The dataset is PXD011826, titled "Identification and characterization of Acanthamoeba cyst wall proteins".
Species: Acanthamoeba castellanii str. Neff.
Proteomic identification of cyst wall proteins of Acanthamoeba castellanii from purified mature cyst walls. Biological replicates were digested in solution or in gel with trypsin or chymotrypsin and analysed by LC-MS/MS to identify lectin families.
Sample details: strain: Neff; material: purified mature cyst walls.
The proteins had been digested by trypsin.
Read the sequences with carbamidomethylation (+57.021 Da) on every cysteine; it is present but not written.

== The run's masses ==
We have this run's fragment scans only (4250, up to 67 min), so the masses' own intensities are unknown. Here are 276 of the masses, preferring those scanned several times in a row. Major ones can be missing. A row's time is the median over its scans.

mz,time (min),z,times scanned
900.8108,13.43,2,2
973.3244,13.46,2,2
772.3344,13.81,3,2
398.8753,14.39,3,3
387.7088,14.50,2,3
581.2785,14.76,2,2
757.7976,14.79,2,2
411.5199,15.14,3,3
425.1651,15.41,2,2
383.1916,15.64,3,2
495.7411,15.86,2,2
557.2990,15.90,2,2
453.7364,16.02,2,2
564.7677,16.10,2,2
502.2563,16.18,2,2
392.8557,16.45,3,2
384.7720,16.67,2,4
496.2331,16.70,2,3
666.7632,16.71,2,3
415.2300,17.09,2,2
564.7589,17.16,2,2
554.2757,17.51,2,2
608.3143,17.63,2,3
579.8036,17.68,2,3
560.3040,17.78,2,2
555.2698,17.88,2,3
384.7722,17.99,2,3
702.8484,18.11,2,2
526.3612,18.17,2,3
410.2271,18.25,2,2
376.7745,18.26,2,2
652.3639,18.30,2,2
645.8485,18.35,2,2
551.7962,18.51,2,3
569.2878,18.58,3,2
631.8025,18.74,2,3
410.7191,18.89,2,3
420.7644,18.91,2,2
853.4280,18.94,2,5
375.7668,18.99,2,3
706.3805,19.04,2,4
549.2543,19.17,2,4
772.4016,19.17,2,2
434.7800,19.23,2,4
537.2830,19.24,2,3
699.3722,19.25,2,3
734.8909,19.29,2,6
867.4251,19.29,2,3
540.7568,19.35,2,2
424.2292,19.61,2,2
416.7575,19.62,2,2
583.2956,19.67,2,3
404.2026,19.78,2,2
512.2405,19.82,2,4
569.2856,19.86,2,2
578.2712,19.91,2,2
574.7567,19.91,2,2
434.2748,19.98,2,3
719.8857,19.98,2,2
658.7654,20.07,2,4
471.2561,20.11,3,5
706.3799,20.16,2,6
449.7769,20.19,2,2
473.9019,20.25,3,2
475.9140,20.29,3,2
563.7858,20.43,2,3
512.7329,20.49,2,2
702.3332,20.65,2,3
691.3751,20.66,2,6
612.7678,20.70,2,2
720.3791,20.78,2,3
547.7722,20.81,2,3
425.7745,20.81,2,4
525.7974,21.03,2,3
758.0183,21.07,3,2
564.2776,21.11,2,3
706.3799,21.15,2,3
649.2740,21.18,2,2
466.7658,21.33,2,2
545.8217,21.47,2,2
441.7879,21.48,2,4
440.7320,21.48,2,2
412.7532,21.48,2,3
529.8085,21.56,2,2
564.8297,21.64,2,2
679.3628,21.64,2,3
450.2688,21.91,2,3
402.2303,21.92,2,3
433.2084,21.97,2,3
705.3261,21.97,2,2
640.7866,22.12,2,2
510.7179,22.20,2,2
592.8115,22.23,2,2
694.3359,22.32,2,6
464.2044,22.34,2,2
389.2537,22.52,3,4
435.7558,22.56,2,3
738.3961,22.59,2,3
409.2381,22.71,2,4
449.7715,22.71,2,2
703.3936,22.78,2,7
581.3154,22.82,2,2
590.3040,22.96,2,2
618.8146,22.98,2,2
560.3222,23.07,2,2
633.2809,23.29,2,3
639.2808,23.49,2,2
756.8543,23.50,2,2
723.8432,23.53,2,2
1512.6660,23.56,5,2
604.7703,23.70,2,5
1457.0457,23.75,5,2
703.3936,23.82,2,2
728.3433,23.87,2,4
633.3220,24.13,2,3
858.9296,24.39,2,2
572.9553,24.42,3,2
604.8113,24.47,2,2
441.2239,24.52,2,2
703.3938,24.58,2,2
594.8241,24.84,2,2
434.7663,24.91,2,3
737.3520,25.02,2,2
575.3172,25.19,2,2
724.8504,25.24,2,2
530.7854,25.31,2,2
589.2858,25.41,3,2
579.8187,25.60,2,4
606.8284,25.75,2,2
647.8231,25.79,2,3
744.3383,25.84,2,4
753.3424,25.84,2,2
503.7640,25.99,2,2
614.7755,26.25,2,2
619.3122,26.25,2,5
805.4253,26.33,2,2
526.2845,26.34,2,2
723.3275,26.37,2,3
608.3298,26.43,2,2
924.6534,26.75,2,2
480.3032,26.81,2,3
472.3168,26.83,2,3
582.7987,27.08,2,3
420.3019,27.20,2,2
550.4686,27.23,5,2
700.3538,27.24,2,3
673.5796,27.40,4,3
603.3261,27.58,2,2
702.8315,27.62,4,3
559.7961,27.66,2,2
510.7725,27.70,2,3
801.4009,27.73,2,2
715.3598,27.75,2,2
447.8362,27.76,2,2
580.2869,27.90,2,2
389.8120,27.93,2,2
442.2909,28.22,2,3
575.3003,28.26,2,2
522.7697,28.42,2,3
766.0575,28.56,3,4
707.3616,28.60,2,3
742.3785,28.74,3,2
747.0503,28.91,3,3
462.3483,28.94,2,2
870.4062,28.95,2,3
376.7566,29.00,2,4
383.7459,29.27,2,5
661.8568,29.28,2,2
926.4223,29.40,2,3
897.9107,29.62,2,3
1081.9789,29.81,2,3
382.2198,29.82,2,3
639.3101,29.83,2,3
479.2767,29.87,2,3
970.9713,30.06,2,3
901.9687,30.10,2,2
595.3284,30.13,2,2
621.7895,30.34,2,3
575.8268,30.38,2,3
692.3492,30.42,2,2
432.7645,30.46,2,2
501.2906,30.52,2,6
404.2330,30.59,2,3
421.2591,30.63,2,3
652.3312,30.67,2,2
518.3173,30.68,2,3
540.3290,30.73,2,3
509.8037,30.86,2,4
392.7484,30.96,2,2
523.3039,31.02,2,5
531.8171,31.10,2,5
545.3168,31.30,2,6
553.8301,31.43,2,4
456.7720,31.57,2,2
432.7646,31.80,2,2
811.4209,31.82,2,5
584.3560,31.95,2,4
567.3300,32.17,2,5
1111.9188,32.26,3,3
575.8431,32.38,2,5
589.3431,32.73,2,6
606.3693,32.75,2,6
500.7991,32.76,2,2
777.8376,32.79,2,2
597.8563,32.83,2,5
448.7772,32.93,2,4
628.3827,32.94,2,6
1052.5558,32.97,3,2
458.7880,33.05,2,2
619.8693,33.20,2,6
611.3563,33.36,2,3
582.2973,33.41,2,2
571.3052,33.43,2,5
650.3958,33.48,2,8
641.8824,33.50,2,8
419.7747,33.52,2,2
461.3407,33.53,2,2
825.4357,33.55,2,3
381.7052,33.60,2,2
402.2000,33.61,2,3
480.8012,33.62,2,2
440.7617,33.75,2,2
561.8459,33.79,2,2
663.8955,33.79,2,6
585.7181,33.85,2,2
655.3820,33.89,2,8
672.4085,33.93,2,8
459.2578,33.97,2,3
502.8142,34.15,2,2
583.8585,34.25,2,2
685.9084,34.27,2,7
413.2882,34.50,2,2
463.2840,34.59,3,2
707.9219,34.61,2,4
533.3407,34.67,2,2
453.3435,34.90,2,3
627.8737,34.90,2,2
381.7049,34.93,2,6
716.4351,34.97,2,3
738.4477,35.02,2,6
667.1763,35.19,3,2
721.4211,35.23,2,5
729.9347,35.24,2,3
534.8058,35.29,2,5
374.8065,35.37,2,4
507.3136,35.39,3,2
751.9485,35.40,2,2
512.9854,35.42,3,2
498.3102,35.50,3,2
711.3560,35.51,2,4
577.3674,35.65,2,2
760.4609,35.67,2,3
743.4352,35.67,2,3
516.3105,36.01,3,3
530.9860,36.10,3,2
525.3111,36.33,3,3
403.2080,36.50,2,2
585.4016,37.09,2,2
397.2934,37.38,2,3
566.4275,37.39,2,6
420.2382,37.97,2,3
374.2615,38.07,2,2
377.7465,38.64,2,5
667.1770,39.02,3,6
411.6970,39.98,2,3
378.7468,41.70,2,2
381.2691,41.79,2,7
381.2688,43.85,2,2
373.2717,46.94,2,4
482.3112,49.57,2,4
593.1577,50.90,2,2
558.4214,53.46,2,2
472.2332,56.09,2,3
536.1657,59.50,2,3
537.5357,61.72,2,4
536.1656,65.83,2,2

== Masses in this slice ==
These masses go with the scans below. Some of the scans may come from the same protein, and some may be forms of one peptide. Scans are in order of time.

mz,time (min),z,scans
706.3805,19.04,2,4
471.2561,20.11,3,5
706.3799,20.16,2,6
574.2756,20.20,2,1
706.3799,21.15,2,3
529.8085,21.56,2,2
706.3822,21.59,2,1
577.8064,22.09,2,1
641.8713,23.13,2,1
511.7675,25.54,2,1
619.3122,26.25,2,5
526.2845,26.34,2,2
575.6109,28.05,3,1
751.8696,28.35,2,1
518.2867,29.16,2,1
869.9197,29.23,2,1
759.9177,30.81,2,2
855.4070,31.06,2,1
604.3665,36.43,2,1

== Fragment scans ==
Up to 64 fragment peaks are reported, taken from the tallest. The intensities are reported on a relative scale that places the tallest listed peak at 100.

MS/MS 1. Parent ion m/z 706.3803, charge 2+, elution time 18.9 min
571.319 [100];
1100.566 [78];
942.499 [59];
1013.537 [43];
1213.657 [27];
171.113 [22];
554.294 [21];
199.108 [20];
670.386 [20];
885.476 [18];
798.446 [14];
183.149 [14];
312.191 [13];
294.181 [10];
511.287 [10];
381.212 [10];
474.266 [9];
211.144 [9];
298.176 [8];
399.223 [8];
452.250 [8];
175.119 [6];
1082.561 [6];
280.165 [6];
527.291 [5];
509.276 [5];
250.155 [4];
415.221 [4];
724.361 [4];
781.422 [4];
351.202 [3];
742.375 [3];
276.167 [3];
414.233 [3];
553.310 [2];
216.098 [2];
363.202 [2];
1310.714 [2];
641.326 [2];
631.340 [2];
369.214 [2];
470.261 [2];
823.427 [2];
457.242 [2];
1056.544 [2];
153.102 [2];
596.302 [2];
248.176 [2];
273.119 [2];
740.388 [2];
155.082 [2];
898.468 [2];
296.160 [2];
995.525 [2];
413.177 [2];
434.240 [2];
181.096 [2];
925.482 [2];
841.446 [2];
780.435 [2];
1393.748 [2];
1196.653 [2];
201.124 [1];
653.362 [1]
Labelled peaks: [(175.119, "y1 +R"), (276.167, "y2 +T"), (474.266, "y4 +PT"), (571.319, "y5 +P"), (670.386, "y6 +V"), (798.446, "y7 +Q"), (885.476, "y8 +S"), (942.499, "y9 +G"), (1013.537, "y10 +A"), (1100.566, "y11 +S"), (1213.657, "y12 +L"), (1310.714, "y13 +P"), (199.108, "b2 +TP"), (312.191, "b3 +L"), (399.223, "b4 +S"), (470.261, "b5 +A"), (742.375, "b8 +GSQ"), (841.446, "b9 +V"), (457.242, "y4-NH3"), (553.310, "y5-H2O"), (554.294, "y5-NH3"), (653.362, "y6-NH3"), (780.435, "y7-H2O"), (781.422, "y7-NH3"), (434.240, "y8-H2O 2+"), (995.525, "y10-H2O"), (1082.561, "y11-H2O"), (181.096, "b2-H2O"), (294.181, "b3-H2O"), (381.212, "b4-H2O"), (452.250, "b5-H2O"), (509.276, "b6-H2O"), (596.302, "b7-H2O"), (724.361, "b8-H2O"), (823.427, "b9-H2O"), (171.113, "a2"), (183.149, "int(PL-CO)"), (201.124, "int(LS)"), (211.144, "int(PL)"), (216.098, "int(SQ)"), (273.119, "int(GSQ)"), (280.165, "int(PLS-H2O)"), (296.160, "int(PPT)"), (298.176, "int(PLS)"), (369.214, "int(PLSA)")]
Possible identities:
1. TPLSAGSQVPPTTR (0.99)
Protein: Carbohydrate binding domain cbm49 protein (ACA1_245650, L8GK98)

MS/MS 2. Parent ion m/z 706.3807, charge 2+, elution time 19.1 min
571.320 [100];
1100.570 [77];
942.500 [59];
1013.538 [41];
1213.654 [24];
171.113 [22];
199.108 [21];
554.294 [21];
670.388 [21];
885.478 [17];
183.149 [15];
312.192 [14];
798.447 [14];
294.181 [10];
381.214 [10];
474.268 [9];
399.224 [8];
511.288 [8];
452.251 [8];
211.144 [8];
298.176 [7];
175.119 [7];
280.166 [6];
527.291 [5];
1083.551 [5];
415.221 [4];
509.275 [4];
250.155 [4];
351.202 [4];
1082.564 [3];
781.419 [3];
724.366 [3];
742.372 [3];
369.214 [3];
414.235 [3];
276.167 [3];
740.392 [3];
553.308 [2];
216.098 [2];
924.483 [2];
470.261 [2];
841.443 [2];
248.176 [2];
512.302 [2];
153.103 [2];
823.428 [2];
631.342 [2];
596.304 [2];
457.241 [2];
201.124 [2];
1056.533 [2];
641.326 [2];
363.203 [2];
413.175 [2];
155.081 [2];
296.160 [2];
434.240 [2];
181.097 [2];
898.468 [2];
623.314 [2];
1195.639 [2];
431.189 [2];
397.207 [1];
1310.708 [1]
Same precursor as scan 1 and at about the same time. Recurring here: scan 1's y6, y7, y8, y9, y10, y11, y12 and y13.
Labelled peaks: [(175.119, "y1 +R"), (276.167, "y2 +T"), (474.268, "y4 +PT"), (571.320, "y5 +P"), (670.388, "y6 +V"), (798.447, "y7 +Q"), (885.478, "y8 +S"), (942.500, "y9 +G"), (1013.538, "y10 +A"), (1100.570, "y11 +S"), (1213.654, "y12 +L"), (1310.708, "y13 +P"), (199.108, "b2 +TP"), (312.192, "b3 +L"), (399.224, "b4 +S"), (470.261, "b5 +A"), (742.372, "b8 +GSQ"), (841.443, "b9 +V"), (457.241, "y4-NH3"), (553.308, "y5-H2O"), (554.294, "y5-NH3"), (781.419, "y7-NH3"), (434.240, "y8-H2O 2+"), (924.483, "y9-H2O"), (1082.564, "y11-H2O"), (1083.551, "y11-NH3"), (1195.639, "y12-H2O"), (181.097, "b2-H2O"), (294.181, "b3-H2O"), (381.214, "b4-H2O"), (452.251, "b5-H2O"), (509.275, "b6-H2O"), (596.304, "b7-H2O"), (724.366, "b8-H2O"), (823.428, "b9-H2O"), (171.113, "a2"), (183.149, "int(PL-CO)"), (201.124, "int(LS)"), (211.144, "int(PL)"), (216.098, "int(SQ)"), (280.166, "int(PLS-H2O)"), (296.160, "int(PPT)"), (298.176, "int(PLS)"), (369.214, "int(PLSA)"), (397.207, "int(PPTT)")]
Possible identities:
1. TPLSAGSQVPPTTR (0.99)
Protein: Carbohydrate binding domain cbm49 protein (ACA1_245650, L8GK98)

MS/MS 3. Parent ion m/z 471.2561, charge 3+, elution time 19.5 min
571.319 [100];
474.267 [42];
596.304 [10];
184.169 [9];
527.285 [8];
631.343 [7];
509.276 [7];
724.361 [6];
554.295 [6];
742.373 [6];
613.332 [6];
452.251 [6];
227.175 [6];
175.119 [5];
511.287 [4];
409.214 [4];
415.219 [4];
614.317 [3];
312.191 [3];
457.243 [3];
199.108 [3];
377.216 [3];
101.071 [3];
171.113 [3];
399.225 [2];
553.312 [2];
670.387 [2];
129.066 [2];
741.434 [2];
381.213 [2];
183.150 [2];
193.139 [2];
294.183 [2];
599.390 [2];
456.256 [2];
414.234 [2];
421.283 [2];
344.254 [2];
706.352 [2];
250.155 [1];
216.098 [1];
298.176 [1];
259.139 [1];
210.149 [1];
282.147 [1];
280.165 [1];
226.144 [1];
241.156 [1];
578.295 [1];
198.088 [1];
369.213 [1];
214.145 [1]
The same neutral mass as scan 2, at another charge and at about the same time. The peaks in common include that scan's b2, b3, b4, b8, y1, y4, y5 and y6.
Labelled peaks: [(175.119, "y1 +R"), (377.216, "y3 +TT"), (474.267, "y4 +P"), (571.319, "y5 +P"), (670.387, "y6 +V"), (199.108, "b2 +TP"), (312.191, "b3 +L"), (399.225, "b4 +S"), (527.285, "b6 +AG"), (614.317, "b7 +S"), (742.373, "b8 +Q"), (259.139, "y2-NH3"), (456.256, "y4-H2O"), (457.243, "y4-NH3"), (553.312, "y5-H2O"), (554.295, "y5-NH3"), (294.183, "b3-H2O"), (381.213, "b4-H2O"), (452.251, "b5-H2O"), (509.276, "b6-H2O"), (596.304, "b7-H2O"), (724.361, "b8-H2O"), (171.113, "a2"), (129.066, "int(AG)"), (198.088, "int(SQ-H2O)"), (216.098, "int(SQ)"), (280.165, "int(PLS-H2O)"), (298.176, "int(PLS)"), (369.213, "int(PLSA)"), (101.071, "immonium Q")]
Possible identities:
1. TPLSAGSQVPPTTR (0.99)
Protein: Carbohydrate binding domain cbm49 protein (ACA1_245650, L8GK98)

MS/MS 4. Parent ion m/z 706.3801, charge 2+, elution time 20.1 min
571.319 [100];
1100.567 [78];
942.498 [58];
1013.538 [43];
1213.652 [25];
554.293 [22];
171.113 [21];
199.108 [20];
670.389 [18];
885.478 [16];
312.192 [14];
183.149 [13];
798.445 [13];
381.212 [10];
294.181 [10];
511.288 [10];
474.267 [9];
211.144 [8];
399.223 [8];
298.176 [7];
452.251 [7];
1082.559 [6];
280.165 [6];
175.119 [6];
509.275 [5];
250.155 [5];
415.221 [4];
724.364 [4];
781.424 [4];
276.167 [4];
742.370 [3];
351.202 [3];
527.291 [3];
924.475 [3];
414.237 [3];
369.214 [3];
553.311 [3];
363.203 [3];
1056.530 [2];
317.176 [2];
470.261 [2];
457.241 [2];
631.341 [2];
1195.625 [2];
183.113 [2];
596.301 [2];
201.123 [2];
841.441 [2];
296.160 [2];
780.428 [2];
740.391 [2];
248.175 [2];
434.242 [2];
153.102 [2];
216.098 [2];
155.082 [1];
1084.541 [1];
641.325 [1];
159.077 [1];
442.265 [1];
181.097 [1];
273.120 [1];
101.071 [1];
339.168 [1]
Same precursor as scan 1. Recurring here: scan 1's y5, y6, y7, y8, y9, y10, y11 and y12.
Labelled peaks: [(175.119, "y1 +R"), (276.167, "y2 +T"), (474.267, "y4 +PT"), (571.319, "y5 +P"), (670.389, "y6 +V"), (798.445, "y7 +Q"), (885.478, "y8 +S"), (942.498, "y9 +G"), (1013.538, "y10 +A"), (1100.567, "y11 +S"), (1213.652, "y12 +L"), (199.108, "b2 +TP"), (312.192, "b3 +L"), (399.223, "b4 +S"), (470.261, "b5 +A"), (742.370, "b8 +GSQ"), (841.441, "b9 +V"), (457.241, "y4-NH3"), (553.311, "y5-H2O"), (554.293, "y5-NH3"), (780.428, "y7-H2O"), (781.424, "y7-NH3"), (434.242, "y8-H2O 2+"), (1082.559, "y11-H2O"), (181.097, "b2-H2O"), (294.181, "b3-H2O"), (381.212, "b4-H2O"), (452.251, "b5-H2O"), (509.275, "b6-H2O"), (596.301, "b7-H2O"), (724.364, "b8-H2O"), (171.113, "a2"), (442.265, "a5"), (159.077, "int(SA)"), (183.113, "int(LS-H2O)"), (183.149, "int(PL-CO)"), (201.123, "int(LS)"), (211.144, "int(PL)"), (216.098, "int(SQ)"), (273.120, "int(GSQ)"), (280.165, "int(PLS-H2O)"), (296.160, "int(PPT)"), (298.176, "int(PLS)"), (369.214, "int(PLSA)"), (101.071, "immonium Q")]
Possible identities:
1. TPLSAGSQVPPTTR (0.99)
Protein: Carbohydrate binding domain cbm49 protein (ACA1_245650, L8GK98)

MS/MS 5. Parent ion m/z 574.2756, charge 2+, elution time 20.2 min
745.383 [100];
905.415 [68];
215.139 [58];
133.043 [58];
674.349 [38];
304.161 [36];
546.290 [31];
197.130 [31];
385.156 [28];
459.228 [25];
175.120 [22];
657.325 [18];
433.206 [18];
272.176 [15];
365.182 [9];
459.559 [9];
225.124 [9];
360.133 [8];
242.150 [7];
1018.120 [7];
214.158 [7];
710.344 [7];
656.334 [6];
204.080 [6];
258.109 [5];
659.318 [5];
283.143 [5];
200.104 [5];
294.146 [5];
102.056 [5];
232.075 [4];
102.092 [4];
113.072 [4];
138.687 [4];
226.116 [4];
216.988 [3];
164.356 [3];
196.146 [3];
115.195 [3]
Labelled peaks: [(175.120, "y1 +R"), (304.161, "y2 +E"), (433.206, "y3 +E"), (546.290, "y4 +L"), (674.349, "y5 +Q"), (745.383, "y6 +A"), (905.415, "y7 +C"), (656.334, "y5-H2O"), (657.325, "y5-NH3"), (225.124, "b2-H2O"), (385.156, "b3-H2O"), (102.056, "a1"), (215.139, "a2"), (200.104, "int(AQ)"), (204.080, "int(CA-CO)"), (232.075, "int(CA)"), (242.150, "int(QL)"), (360.133, "int(CAQ)"), (133.043, "immonium C(cam)")]
Possible identities:
1. ELCAQLEER (0.99)
Protein: Kazaltype serine protease inhibitor domain containing protein (ACA1_291610, L8HL02)

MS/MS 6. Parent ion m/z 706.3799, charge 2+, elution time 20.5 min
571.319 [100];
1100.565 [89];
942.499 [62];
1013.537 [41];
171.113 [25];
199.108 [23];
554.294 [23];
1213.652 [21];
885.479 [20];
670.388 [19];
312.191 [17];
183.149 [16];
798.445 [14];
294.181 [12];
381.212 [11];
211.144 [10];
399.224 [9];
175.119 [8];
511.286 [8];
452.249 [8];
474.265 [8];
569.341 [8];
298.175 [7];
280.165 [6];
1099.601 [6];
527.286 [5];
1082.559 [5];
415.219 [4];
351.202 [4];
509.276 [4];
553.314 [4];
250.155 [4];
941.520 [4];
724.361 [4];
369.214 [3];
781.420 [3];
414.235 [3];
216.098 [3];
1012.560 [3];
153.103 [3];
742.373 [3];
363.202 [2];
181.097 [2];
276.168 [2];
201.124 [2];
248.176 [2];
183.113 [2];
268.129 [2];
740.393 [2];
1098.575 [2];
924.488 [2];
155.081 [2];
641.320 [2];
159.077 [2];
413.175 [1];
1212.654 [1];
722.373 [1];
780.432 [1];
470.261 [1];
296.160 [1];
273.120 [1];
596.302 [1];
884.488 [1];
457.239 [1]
Same precursor as scan 4 and at about the same time. The peaks in common include that scan's y5, y6, y7, y8, y9, y10, y11 and y12.
Labelled peaks: [(175.119, "y1 +R"), (276.168, "y2 +T"), (474.265, "y4 +PT"), (571.319, "y5 +P"), (670.388, "y6 +V"), (798.445, "y7 +Q"), (885.479, "y8 +S"), (942.499, "y9 +G"), (1013.537, "y10 +A"), (1100.565, "y11 +S"), (1213.652, "y12 +L"), (199.108, "b2 +TP"), (312.191, "b3 +L"), (399.224, "b4 +S"), (470.261, "b5 +A"), (527.286, "b6 +G"), (742.373, "b8 +SQ"), (457.239, "y4-NH3"), (553.314, "y5-H2O"), (554.294, "y5-NH3"), (780.432, "y7-H2O"), (781.420, "y7-NH3"), (924.488, "y9-H2O"), (1082.559, "y11-H2O"), (181.097, "b2-H2O"), (294.181, "b3-H2O"), (381.212, "b4-H2O"), (452.249, "b5-H2O"), (509.276, "b6-H2O"), (596.302, "b7-H2O"), (724.361, "b8-H2O"), (171.113, "a2"), (159.077, "int(SA)"), (183.113, "int(LS-H2O)"), (183.149, "int(PL-CO)"), (201.124, "int(LS)"), (211.144, "int(PL)"), (216.098, "int(SQ)"), (273.120, "int(GSQ)"), (280.165, "int(PLS-H2O)"), (296.160, "int(PPT)"), (298.175, "int(PLS)"), (369.214, "int(PLSA)")]
Possible identities:
1. TPLSAGSQVPPTTR (0.99)
Protein: Carbohydrate binding domain cbm49 protein (ACA1_245650, L8GK98)

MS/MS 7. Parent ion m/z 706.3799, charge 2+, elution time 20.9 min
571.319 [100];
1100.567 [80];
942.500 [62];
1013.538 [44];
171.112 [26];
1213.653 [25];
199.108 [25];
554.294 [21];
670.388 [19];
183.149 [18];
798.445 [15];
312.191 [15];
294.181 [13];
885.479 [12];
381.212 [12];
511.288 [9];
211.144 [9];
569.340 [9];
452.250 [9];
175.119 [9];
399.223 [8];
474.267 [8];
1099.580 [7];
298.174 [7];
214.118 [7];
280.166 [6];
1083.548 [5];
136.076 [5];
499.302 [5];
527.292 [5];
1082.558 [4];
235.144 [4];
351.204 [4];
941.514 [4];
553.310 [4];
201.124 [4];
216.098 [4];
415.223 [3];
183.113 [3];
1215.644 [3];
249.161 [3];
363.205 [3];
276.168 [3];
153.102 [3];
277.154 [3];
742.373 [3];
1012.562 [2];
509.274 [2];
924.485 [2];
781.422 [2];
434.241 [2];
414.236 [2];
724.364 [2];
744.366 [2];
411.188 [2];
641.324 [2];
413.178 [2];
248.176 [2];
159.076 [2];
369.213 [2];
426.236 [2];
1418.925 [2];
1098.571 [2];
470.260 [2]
The same precursor as scan 6 and at about the same time. The peaks in common include scan 6's y5, y6, y7, y8, y9, y10, y11 and y12.
Labelled peaks: [(175.119, "y1 +R"), (276.168, "y2 +T"), (474.267, "y4 +PT"), (571.319, "y5 +P"), (670.388, "y6 +V"), (798.445, "y7 +Q"), (885.479, "y8 +S"), (942.500, "y9 +G"), (1013.538, "y10 +A"), (1100.567, "y11 +S"), (1213.653, "y12 +L"), (199.108, "b2 +TP"), (312.191, "b3 +L"), (399.223, "b4 +S"), (470.260, "b5 +A"), (742.373, "b8 +GSQ"), (553.310, "y5-H2O"), (554.294, "y5-NH3"), (781.422, "y7-NH3"), (434.241, "y8-H2O 2+"), (924.485, "y9-H2O"), (1082.558, "y11-H2O"), (1083.548, "y11-NH3"), (294.181, "b3-H2O"), (381.212, "b4-H2O"), (452.250, "b5-H2O"), (509.274, "b6-H2O"), (724.364, "b8-H2O"), (171.112, "a2"), (159.076, "int(SA)"), (183.113, "int(LS-H2O)"), (183.149, "int(PL-CO)"), (201.124, "int(LS)"), (211.144, "int(PL)"), (216.098, "int(SQ)"), (280.166, "int(PLS-H2O)"), (298.174, "int(PLS)"), (369.213, "int(PLSA)"), (426.236, "int(PLSAG)")]
Possible identities:
1. TPLSAGSQVPPTTR (0.99)
Protein: Carbohydrate binding domain cbm49 protein (ACA1_245650, L8GK98)

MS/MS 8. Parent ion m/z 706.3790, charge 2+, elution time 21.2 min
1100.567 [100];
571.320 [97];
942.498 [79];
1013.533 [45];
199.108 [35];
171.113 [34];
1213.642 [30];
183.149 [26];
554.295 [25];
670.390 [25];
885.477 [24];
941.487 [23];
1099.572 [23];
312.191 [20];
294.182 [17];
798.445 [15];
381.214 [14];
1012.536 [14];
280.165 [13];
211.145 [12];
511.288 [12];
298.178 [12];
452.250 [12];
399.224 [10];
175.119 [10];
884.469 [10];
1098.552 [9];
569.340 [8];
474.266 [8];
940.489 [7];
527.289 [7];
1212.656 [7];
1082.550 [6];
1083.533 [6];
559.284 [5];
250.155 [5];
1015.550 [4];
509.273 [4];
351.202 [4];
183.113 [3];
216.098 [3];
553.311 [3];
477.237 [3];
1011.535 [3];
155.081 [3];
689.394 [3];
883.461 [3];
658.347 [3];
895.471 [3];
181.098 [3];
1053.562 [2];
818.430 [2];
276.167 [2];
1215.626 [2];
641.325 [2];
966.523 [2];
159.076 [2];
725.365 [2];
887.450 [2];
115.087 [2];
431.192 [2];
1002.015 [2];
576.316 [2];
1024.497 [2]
The same precursor as scan 6. The peaks in common include scan 6's y5, y6, y7, y8, y9, y10, y11 and y12.
Labelled peaks: [(175.119, "y1 +R"), (276.167, "y2 +T"), (474.266, "y4 +PT"), (571.320, "y5 +P"), (670.390, "y6 +V"), (798.445, "y7 +Q"), (885.477, "y8 +S"), (942.498, "y9 +G"), (1013.533, "y10 +A"), (1100.567, "y11 +S"), (1213.642, "y12 +L"), (199.108, "b2 +TP"), (312.191, "b3 +L"), (399.224, "b4 +S"), (553.311, "y5-H2O"), (554.295, "y5-NH3"), (1082.550, "y11-H2O"), (1083.533, "y11-NH3"), (181.098, "b2-H2O"), (294.182, "b3-H2O"), (381.214, "b4-H2O"), (452.250, "b5-H2O"), (509.273, "b6-H2O"), (171.113, "a2"), (159.076, "int(SA)"), (183.149, "int(PL-CO)"), (211.145, "int(PL)"), (216.098, "int(SQ)"), (280.165, "int(PLS-H2O)"), (298.178, "int(PLS)")]
Possible identities:
1. TPLSAGSQVPPTTR (0.99)
Protein: Carbohydrate binding domain cbm49 protein (ACA1_245650, L8GK98)

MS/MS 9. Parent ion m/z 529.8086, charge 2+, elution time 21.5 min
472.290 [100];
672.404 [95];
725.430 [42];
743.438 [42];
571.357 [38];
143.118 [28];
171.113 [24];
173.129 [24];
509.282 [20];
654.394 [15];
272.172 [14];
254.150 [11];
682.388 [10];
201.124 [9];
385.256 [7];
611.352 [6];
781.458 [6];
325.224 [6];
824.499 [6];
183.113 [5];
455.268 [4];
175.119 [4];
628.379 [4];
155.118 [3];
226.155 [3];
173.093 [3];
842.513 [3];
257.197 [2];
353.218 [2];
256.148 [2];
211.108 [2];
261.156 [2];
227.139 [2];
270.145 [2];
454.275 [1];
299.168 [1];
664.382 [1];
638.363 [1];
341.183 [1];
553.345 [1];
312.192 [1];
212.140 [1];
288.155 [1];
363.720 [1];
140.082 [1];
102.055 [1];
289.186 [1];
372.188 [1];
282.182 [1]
Labelled peaks: no ion series assigned
Possible identities: unassigned

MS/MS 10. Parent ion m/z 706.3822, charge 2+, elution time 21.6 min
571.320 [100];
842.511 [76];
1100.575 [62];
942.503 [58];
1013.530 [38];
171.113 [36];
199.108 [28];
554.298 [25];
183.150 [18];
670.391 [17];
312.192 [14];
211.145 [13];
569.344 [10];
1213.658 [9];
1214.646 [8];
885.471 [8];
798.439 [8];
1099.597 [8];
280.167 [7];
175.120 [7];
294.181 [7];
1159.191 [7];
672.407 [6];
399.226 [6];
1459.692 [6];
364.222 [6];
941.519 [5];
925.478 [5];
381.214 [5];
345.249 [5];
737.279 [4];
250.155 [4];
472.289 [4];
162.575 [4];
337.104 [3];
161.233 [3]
Same precursor as scan 2, but 2 min later. Shared peaks include scan 2's y5, y6, y7, y8, y9, y10, y11 and y12.
Labelled peaks: [(175.120, "y1 +R"), (571.320, "y5"), (670.391, "y6 +V"), (798.439, "y7 +Q"), (885.471, "y8 +S"), (942.503, "y9 +G"), (1013.530, "y10 +A"), (1100.575, "y11 +S"), (1213.658, "y12 +L"), (199.108, "b2 +TP"), (312.192, "b3 +L"), (399.226, "b4 +S"), (554.298, "y5-NH3"), (925.478, "y9-NH3"), (294.181, "b3-H2O"), (381.214, "b4-H2O"), (171.113, "a2"), (183.150, "int(PL-CO)"), (211.145, "int(PL)")]
Possible identities:
1. TPLSAGSQVPPTTR (0.99)
Protein: Carbohydrate binding domain cbm49 protein (ACA1_245650, L8GK98)

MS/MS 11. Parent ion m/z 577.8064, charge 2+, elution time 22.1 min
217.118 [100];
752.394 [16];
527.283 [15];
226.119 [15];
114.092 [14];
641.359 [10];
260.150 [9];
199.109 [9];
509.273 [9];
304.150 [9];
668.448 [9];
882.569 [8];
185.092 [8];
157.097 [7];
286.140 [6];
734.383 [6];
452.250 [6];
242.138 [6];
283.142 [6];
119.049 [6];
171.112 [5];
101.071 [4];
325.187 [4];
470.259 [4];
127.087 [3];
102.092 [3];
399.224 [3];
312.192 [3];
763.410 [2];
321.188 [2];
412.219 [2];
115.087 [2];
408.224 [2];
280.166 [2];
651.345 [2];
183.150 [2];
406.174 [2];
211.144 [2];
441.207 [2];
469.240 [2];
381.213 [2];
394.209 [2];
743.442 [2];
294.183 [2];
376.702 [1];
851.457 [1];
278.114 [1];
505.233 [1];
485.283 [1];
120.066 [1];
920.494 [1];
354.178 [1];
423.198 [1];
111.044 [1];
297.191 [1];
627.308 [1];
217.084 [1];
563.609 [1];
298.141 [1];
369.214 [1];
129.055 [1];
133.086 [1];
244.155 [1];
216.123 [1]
Against scan 8, the neutral mass is about 257.15 Da lighter. The peaks in common include that scan's b2, b3 and b4. Moved by the same mass: that scan's y4 to 217.118 (y2 here).
Labelled peaks: [(120.066, "y1 +T"), (217.118, "y2 +P"), (199.109, "b2 +TP"), (312.192, "b3 +L"), (399.224, "b4 +S"), (470.259, "b5 +A"), (527.283, "b6 +G"), (294.183, "b3-H2O"), (381.213, "b4-H2O"), (452.250, "b5-H2O"), (509.273, "b6-H2O"), (171.112, "a2"), (183.150, "int(PL-CO)"), (211.144, "int(PL)"), (325.187, "int(QVP)"), (369.214, "int(PLSA)"), (412.219, "int(SQVP)"), (101.071, "immonium Q")]
Possible identities:
1. TPLSAGSQVPPT (0.95)
Protein: Carbohydrate binding domain cbm49 protein (ACA1_245650, L8GK98)

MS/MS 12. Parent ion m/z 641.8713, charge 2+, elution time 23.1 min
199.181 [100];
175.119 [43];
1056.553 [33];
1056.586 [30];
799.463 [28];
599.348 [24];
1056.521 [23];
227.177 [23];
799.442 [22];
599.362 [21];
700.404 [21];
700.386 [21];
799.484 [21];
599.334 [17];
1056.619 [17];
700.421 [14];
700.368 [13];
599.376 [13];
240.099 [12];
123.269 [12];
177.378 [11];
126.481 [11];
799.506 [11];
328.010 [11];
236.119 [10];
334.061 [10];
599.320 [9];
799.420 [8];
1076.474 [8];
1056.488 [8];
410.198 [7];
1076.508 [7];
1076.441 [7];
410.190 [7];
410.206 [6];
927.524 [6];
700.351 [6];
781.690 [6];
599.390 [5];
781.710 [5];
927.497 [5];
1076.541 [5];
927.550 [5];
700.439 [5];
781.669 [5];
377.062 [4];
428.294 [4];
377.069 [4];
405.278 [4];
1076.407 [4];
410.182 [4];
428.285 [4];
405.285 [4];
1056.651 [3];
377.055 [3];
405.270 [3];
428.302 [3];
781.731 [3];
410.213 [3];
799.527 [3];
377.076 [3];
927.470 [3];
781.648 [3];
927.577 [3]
Labelled peaks: [(175.119, "y1 +R"), (599.348, "y5"), (700.404, "y6 +T"), (799.463, "y7 +V"), (927.524, "y8 +Q"), (1056.553, "y9 +E"), (227.177, "b2 +II"), (199.181, "a2")]
Possible identities:
1. IIEQVTPVVER (0.99)
Protein: Uncharacterized protein (ACA1_182020, L8HA38)

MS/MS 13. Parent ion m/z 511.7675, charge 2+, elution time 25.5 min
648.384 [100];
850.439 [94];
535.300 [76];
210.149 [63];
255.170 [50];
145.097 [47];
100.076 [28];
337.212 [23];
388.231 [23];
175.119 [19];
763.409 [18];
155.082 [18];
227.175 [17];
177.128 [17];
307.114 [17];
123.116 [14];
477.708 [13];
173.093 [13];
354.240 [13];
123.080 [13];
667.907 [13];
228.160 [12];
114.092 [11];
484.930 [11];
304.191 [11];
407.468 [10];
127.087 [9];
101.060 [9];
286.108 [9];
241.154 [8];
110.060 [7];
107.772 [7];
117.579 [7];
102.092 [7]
Labelled peaks: [(175.119, "y1 +R"), (388.231, "y3 +NV"), (535.300, "y4 +F"), (648.384, "y5 +L"), (763.409, "y6 +D"), (850.439, "y7 +S"), (173.093, "b2 +AT"), (155.082, "b2-H2O"), (145.097, "a2")]
Possible identities:
1. ATSDLFNVR (0.99)
Protein: Carbohydrate binding domain cbm49 protein (ACA1_245650, L8GK98)

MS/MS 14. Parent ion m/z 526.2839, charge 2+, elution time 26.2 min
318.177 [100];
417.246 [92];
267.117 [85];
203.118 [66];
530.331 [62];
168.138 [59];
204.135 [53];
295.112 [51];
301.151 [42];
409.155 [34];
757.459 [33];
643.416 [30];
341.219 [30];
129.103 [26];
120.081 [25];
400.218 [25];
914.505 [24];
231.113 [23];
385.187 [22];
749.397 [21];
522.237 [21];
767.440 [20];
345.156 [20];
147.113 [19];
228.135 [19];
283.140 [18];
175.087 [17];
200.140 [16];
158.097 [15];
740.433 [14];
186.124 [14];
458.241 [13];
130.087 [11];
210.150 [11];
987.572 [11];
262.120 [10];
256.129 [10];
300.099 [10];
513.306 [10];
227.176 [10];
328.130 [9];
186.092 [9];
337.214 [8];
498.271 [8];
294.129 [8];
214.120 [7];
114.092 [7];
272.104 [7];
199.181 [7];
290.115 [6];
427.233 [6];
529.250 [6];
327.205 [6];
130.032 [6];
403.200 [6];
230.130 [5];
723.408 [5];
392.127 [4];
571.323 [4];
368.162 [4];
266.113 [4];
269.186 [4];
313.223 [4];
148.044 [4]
Labelled peaks: [(147.113, "y1 +K"), (204.135, "y2 +G"), (318.177, "y3 +N"), (417.246, "y4 +V"), (530.331, "y5 +I"), (643.416, "y6 +L"), (757.459, "y7 +N"), (295.112, "b2 +M[+15.9949]F"), (409.155, "b3 +N"), (522.237, "b4 +L"), (129.103, "y1-H2O"), (130.087, "y1-NH3"), (186.124, "y2-H2O"), (301.151, "y3-NH3"), (400.218, "y4-NH3"), (513.306, "y5-NH3"), (740.433, "y7-NH3"), (231.113, "b2-CH4SO"), (345.156, "b3-CH4SO"), (392.127, "b3-NH3"), (458.241, "b4-CH4SO"), (571.323, "b5-CH4SO"), (267.117, "a2"), (199.181, "int(LI-CO)"), (200.140, "int(NL-CO)"), (214.120, "int(VN)"), (227.176, "int(LI)"), (228.135, "int(NL)"), (262.120, "int(FN)"), (327.205, "int(IVN)"), (341.219, "int(NLI)"), (120.081, "immonium F")]
Possible identities:
1. M[+15.9949]FNLIVNGK (0.99)
Protein: Choice-of-anchor A domain-containing protein (ACA1_164810, L8GRM4)

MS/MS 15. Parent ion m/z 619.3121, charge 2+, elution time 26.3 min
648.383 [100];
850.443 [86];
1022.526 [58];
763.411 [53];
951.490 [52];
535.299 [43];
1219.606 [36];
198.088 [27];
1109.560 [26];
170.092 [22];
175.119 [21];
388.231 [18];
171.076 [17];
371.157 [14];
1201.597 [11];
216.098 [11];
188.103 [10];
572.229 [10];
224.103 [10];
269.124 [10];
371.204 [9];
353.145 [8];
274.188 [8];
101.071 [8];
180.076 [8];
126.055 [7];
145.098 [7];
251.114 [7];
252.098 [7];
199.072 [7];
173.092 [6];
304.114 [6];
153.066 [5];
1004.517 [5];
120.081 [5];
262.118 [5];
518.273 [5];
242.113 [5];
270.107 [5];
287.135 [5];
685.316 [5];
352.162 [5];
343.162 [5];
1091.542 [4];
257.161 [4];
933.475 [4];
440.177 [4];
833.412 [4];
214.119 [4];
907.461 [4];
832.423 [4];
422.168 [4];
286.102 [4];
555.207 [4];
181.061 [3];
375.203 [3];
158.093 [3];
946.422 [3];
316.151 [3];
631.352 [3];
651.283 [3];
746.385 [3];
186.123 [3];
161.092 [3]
Relative to scan 13, the neutral mass is about 215.09 Da heavier. The peaks in common include that scan's y1, y3, y4, y5, y6 and y7.
Labelled peaks: [(175.119, "y1 +R"), (274.188, "y2 +V"), (388.231, "y3 +N"), (535.299, "y4 +F"), (648.383, "y5 +L"), (763.411, "y6 +D"), (850.443, "y7 +S"), (951.490, "y8 +T"), (1022.526, "y9 +A"), (1109.560, "y10 +S"), (216.098, "b2 +QS"), (287.135, "b3 +A"), (158.093, "y1-NH3"), (257.161, "y2-NH3"), (371.204, "y3-NH3"), (518.273, "y4-NH3"), (631.352, "y5-NH3"), (746.385, "y6-NH3"), (833.412, "y7-NH3"), (933.475, "y8-H2O"), (1004.517, "y9-H2O"), (1091.542, "y10-H2O"), (198.088, "b2-H2O"), (199.072, "b2-NH3"), (269.124, "b3-H2O"), (270.107, "b3-NH3"), (371.157, "b4-NH3"), (572.229, "b6-H2O"), (685.316, "b7-H2O"), (946.422, "b9-H2O"), (101.071, "a1"), (188.103, "a2"), (145.098, "int(AT-CO)"), (173.092, "int(AT)"), (186.123, "int(NV-CO)"), (214.119, "int(NV)"), (262.118, "int(FN)"), (286.102, "int(TSD-H2O)"), (304.114, "int(TSD)"), (316.151, "int(SDL)"), (375.203, "int(LFN)"), (120.081, "immonium F")]
Possible identities:
1. QSATSDLFNVR (0.99)
Protein: Carbohydrate binding domain cbm49 protein (ACA1_245650, L8GK98)

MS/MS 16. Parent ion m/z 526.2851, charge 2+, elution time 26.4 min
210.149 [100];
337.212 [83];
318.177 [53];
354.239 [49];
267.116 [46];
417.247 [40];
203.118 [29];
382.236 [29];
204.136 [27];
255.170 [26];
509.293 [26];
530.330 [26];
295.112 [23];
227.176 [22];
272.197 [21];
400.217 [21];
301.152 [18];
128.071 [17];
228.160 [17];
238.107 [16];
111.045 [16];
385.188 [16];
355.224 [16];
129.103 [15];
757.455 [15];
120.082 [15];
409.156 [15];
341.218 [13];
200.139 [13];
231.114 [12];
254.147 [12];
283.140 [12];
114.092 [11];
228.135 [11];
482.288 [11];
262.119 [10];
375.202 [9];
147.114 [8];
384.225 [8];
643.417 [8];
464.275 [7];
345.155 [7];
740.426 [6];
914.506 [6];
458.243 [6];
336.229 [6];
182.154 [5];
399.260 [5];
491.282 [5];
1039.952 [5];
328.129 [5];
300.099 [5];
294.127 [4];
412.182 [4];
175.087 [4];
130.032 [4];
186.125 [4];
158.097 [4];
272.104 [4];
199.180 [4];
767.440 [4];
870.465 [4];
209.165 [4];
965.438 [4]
Same precursor as scan 14 and at about the same time. Shared peaks include scan 14's b3, y1, y2, y3, y4, y5, y6 and y7.
Labelled peaks: [(147.114, "y1 +K"), (204.136, "y2 +G"), (318.177, "y3 +N"), (417.247, "y4 +V"), (530.330, "y5 +I"), (643.417, "y6 +L"), (757.455, "y7 +N"), (295.112, "b2 +M[+15.9949]F"), (409.156, "b3 +N"), (129.103, "y1-H2O"), (186.125, "y2-H2O"), (301.152, "y3-NH3"), (400.217, "y4-NH3"), (740.426, "y7-NH3"), (231.114, "b2-CH4SO"), (345.155, "b3-CH4SO"), (458.243, "b4-CH4SO"), (267.116, "a2"), (341.218, "int(NLI)"), (375.202, "int(FNL)"), (384.225, "int(IVNG)"), (120.082, "immonium F")]
Possible identities:
1. M[+15.9949]FNLIVNGK (0.99)
Protein: Choice-of-anchor A domain-containing protein (ACA1_164810, L8GRM4)

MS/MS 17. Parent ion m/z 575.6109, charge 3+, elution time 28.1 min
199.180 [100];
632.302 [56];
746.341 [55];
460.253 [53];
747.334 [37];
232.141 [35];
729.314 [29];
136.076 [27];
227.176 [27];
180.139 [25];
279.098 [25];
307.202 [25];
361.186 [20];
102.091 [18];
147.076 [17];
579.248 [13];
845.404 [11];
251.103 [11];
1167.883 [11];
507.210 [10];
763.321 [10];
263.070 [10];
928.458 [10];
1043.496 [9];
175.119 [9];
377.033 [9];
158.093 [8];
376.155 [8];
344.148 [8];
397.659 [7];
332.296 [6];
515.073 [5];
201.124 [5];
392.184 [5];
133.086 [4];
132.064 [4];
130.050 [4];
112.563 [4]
Labelled peaks: [(175.119, "y1 +R"), (232.141, "y2 +G"), (361.186, "y3 +E"), (460.253, "y4 +V"), (632.302, "y6 +GD"), (746.341, "y7 +N"), (845.404, "y8 +V"), (227.176, "b2 +LI"), (158.093, "y1-NH3"), (729.314, "y7-NH3"), (199.180, "a2"), (251.103, "int(YD-CO)"), (263.070, "int(DM[+15.9949])"), (279.098, "int(YD)"), (344.148, "int(DLD)"), (376.155, "int(LDM[+15.9949])"), (392.184, "int(IYD)"), (507.210, "int(YDLD)"), (136.076, "immonium Y")]
Possible identities:
1. LIYDLDM[+15.9949]VNGDVEGR (0.99)
Protein: Choice-of-anchor A domain-containing protein (ACA1_164810, L8GRM4)

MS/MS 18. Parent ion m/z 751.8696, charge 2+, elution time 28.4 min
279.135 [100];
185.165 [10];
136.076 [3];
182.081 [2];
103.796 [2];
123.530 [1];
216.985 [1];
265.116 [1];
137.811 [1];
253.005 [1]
Labelled peaks: no ion series assigned
Possible identities: unidentified

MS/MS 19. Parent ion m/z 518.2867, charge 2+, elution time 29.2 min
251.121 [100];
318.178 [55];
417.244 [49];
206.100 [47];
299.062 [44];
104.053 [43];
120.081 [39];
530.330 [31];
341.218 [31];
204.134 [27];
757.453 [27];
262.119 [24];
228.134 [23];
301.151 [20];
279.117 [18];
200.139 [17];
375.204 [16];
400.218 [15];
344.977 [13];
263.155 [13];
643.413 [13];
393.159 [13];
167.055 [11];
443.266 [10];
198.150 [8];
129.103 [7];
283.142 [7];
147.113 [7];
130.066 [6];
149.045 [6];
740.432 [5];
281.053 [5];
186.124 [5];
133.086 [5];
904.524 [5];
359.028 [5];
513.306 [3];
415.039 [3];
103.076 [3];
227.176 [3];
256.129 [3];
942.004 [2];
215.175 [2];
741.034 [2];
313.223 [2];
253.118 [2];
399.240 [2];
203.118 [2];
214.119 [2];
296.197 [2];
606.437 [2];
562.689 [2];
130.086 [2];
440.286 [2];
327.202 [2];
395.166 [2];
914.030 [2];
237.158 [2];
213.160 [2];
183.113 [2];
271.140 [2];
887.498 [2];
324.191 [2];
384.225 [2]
Against scan 14, this peptide measures about 15.99 Da lighter. The peaks in common include scan 14's y1, y2, y3, y4, y5, y6 and y7. Shifted by that mass: that scan's b2 to 279.117, b3 to 393.159.
Labelled peaks: [(147.113, "y1 +K"), (204.134, "y2 +G"), (318.178, "y3 +N"), (417.244, "y4 +V"), (530.330, "y5 +I"), (643.413, "y6 +L"), (757.453, "y7 +N"), (904.524, "y8 +F"), (279.117, "b2 +MF"), (393.159, "b3 +N"), (129.103, "y1-H2O"), (130.086, "y1-NH3"), (186.124, "y2-H2O"), (301.151, "y3-NH3"), (400.218, "y4-NH3"), (513.306, "y5-NH3"), (740.432, "y7-NH3"), (887.498, "y8-NH3"), (251.121, "a2"), (200.139, "int(NL-CO)"), (213.160, "int(IV)"), (214.119, "int(VN)"), (227.176, "int(LI)"), (228.134, "int(NL)"), (262.119, "int(FN)"), (271.140, "int(VNG)"), (327.202, "int(IVN)"), (341.218, "int(NLI)"), (375.204, "int(FNL)"), (384.225, "int(IVNG)"), (440.286, "int(NLIV)"), (104.053, "immonium M"), (120.081, "immonium F")]
Possible identities:
1. MFNLIVNGK (0.99)
Protein: Choice-of-anchor A domain-containing protein (ACA1_164810, L8GRM4)

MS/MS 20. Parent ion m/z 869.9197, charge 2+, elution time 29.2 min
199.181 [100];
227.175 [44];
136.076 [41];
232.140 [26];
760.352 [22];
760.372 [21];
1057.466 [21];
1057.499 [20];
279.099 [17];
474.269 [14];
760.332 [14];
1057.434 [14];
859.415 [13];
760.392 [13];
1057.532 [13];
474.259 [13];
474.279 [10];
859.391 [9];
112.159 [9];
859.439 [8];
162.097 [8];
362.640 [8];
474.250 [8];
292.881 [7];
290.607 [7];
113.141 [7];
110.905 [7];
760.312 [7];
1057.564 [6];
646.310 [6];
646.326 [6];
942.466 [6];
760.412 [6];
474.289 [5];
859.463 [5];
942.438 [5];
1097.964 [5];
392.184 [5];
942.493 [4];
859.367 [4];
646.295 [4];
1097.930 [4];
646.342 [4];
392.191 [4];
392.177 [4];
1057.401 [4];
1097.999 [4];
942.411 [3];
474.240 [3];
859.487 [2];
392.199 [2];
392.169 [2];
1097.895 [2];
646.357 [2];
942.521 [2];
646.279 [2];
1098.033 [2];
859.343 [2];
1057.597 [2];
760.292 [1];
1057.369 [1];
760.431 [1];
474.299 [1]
Labelled peaks: [(232.140, "y2 +GR"), (474.269, "y4 +VE[+14.0157]"), (646.310, "y6 +GD"), (760.352, "y7 +N"), (859.415, "y8 +V"), (227.175, "b2 +LI"), (942.466, "y9-CH4SO"), (199.181, "a2"), (279.099, "int(YD)"), (392.177, "int(IYD)"), (136.076, "immonium Y")]
Possible identities:
1. LIYDLDM[+15.9949]VNGDVE[+14.0157]GR (0.35)
Protein: Choice-of-anchor A domain-containing protein (ACA1_164810, L8GRM4), if the peptide is right

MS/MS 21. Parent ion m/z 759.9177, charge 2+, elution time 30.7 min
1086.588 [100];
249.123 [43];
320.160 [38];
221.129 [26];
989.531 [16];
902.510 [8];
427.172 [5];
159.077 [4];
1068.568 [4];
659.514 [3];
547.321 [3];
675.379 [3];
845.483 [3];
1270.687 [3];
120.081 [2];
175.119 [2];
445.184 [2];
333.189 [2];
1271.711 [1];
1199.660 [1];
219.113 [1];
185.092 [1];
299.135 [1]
Labelled peaks: [(175.119, "y1 +R"), (333.189, "y3 +SA"), (547.321, "y5 +TL"), (675.379, "y6 +Q"), (845.483, "y8 +GL"), (902.510, "y9 +G"), (989.531, "y10 +S"), (1086.588, "y11 +P"), (1199.660, "y12 +L"), (249.123, "b2 +TF"), (320.160, "b3 +A"), (1068.568, "y11-H2O"), (221.129, "a2"), (159.077, "int(SA)"), (185.092, "int(PS)"), (219.113, "int(FA)"), (299.135, "int(PSGG)"), (120.081, "immonium F")]
Possible identities:
1. TFALPSGGLQTLSAR (0.99)
Protein: Uncharacterized protein (ACA1_149440, L8HEE2)

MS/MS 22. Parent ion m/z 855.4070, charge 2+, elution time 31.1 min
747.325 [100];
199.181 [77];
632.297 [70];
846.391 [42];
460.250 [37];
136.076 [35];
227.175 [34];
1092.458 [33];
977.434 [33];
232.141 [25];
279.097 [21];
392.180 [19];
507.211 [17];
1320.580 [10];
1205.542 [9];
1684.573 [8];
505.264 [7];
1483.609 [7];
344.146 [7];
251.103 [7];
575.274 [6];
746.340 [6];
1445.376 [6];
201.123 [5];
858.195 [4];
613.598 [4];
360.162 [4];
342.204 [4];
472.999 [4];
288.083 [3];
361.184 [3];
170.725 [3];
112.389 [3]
Relative to scan 17, this peptide measures about 15.01 Da lighter. Recurring here: that scan's b2, y2, y3, y4 and y6.
Labelled peaks: [(232.141, "y2 +GR"), (361.184, "y3 +E"), (460.250, "y4 +V"), (575.274, "y5 +D"), (632.297, "y6 +G"), (747.325, "y7 +N[+0.9840]"), (846.391, "y8 +V"), (977.434, "y9 +M"), (1092.458, "y10 +D"), (1205.542, "y11 +L"), (1320.580, "y12 +D"), (227.175, "b2 +LI"), (505.264, "b4 +YD"), (199.181, "a2"), (251.103, "int(YD-CO)"), (279.097, "int(YD)"), (288.083, "int(N[+0.9840]GD)"), (344.146, "int(DLD)"), (392.180, "int(IYD)"), (507.211, "int(YDLD)"), (136.076, "immonium Y")]
Possible identities:
1. LIYDLDMVN[+0.9840]GDVEGR (0.99)
Protein: Choice-of-anchor A domain-containing protein (ACA1_164810, L8GRM4)

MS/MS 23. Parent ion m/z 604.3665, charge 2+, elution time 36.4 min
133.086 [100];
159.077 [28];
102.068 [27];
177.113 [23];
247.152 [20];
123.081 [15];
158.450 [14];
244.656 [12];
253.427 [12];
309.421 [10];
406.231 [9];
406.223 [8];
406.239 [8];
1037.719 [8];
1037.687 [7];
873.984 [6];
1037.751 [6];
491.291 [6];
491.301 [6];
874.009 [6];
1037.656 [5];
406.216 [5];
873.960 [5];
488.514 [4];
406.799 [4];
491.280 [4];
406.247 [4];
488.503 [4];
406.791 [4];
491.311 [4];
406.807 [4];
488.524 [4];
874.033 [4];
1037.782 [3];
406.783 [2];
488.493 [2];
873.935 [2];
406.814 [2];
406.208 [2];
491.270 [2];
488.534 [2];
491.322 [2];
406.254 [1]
Labelled peaks: no ion series assigned
Possible identities: no reliable match

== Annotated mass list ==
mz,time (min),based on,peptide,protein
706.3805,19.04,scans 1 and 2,TPLSAGSQVPPTTR,Carbohydrate binding domain cbm49 protein (L8GK98)
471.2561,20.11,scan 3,TPLSAGSQVPPTTR,Carbohydrate binding domain cbm49 protein (L8GK98)
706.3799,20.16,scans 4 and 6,TPLSAGSQVPPTTR,Carbohydrate binding domain cbm49 protein (L8GK98)
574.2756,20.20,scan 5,ELCAQLEER,Kazaltype serine protease inhibitor domain containing protein (L8HL02)
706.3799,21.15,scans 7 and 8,TPLSAGSQVPPTTR,Carbohydrate binding domain cbm49 protein (L8GK98)
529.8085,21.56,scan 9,unlabelled,-
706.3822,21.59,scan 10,TPLSAGSQVPPTTR,Carbohydrate binding domain cbm49 protein (L8GK98)
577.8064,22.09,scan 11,TPLSAGSQVPPT,Carbohydrate binding domain cbm49 protein (L8GK98)
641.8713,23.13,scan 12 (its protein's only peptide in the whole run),IIEQVTPVVER,Uncharacterized protein (L8HA38) (rests on one peptide)
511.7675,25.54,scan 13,ATSDLFNVR,Carbohydrate binding domain cbm49 protein (L8GK98)
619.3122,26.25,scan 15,QSATSDLFNVR,Carbohydrate binding domain cbm49 protein (L8GK98)
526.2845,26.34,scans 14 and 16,M[+15.9949]FNLIVNGK,Choice-of-anchor A domain-containing protein (L8GRM4)
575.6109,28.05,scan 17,LIYDLDM[+15.9949]VNGDVEGR,Choice-of-anchor A domain-containing protein (L8GRM4)
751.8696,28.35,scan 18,unlabelled,-
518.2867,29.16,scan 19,MFNLIVNGK,Choice-of-anchor A domain-containing protein (L8GRM4)
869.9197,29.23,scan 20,LIYDLDM[+15.9949]VNGDVE[+14.0157]GR (only a guess),"Choice-of-anchor A domain-containing protein (L8GRM4), if the peptide is right"
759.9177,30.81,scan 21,TFALPSGGLQTLSAR,Uncharacterized protein (L8HEE2)
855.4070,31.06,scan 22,LIYDLDMVN[+0.9840]GDVEGR,Choice-of-anchor A domain-containing protein (L8GRM4)
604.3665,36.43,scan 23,"probably an ethoxylated polymer, one of a series 44.026 Da apart in neutral mass",-

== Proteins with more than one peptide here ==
- Scans 1, 2, 3, 4, 6, 7, 8, 10, 11, 13 and 15: 4 peptides of Carbohydrate binding domain cbm49 protein (ACA1_245650, L8GK98). These scans cover residues 235-245 and 265-278 of its 431 residues.
- Scans 14, 16, 17, 19 and 22: 2 peptides of Choice-of-anchor A domain-containing protein (ACA1_164810, L8GRM4). These scans cover residues 300-314 and 343-351 of its 532 residues. Scan 20 may belong here too.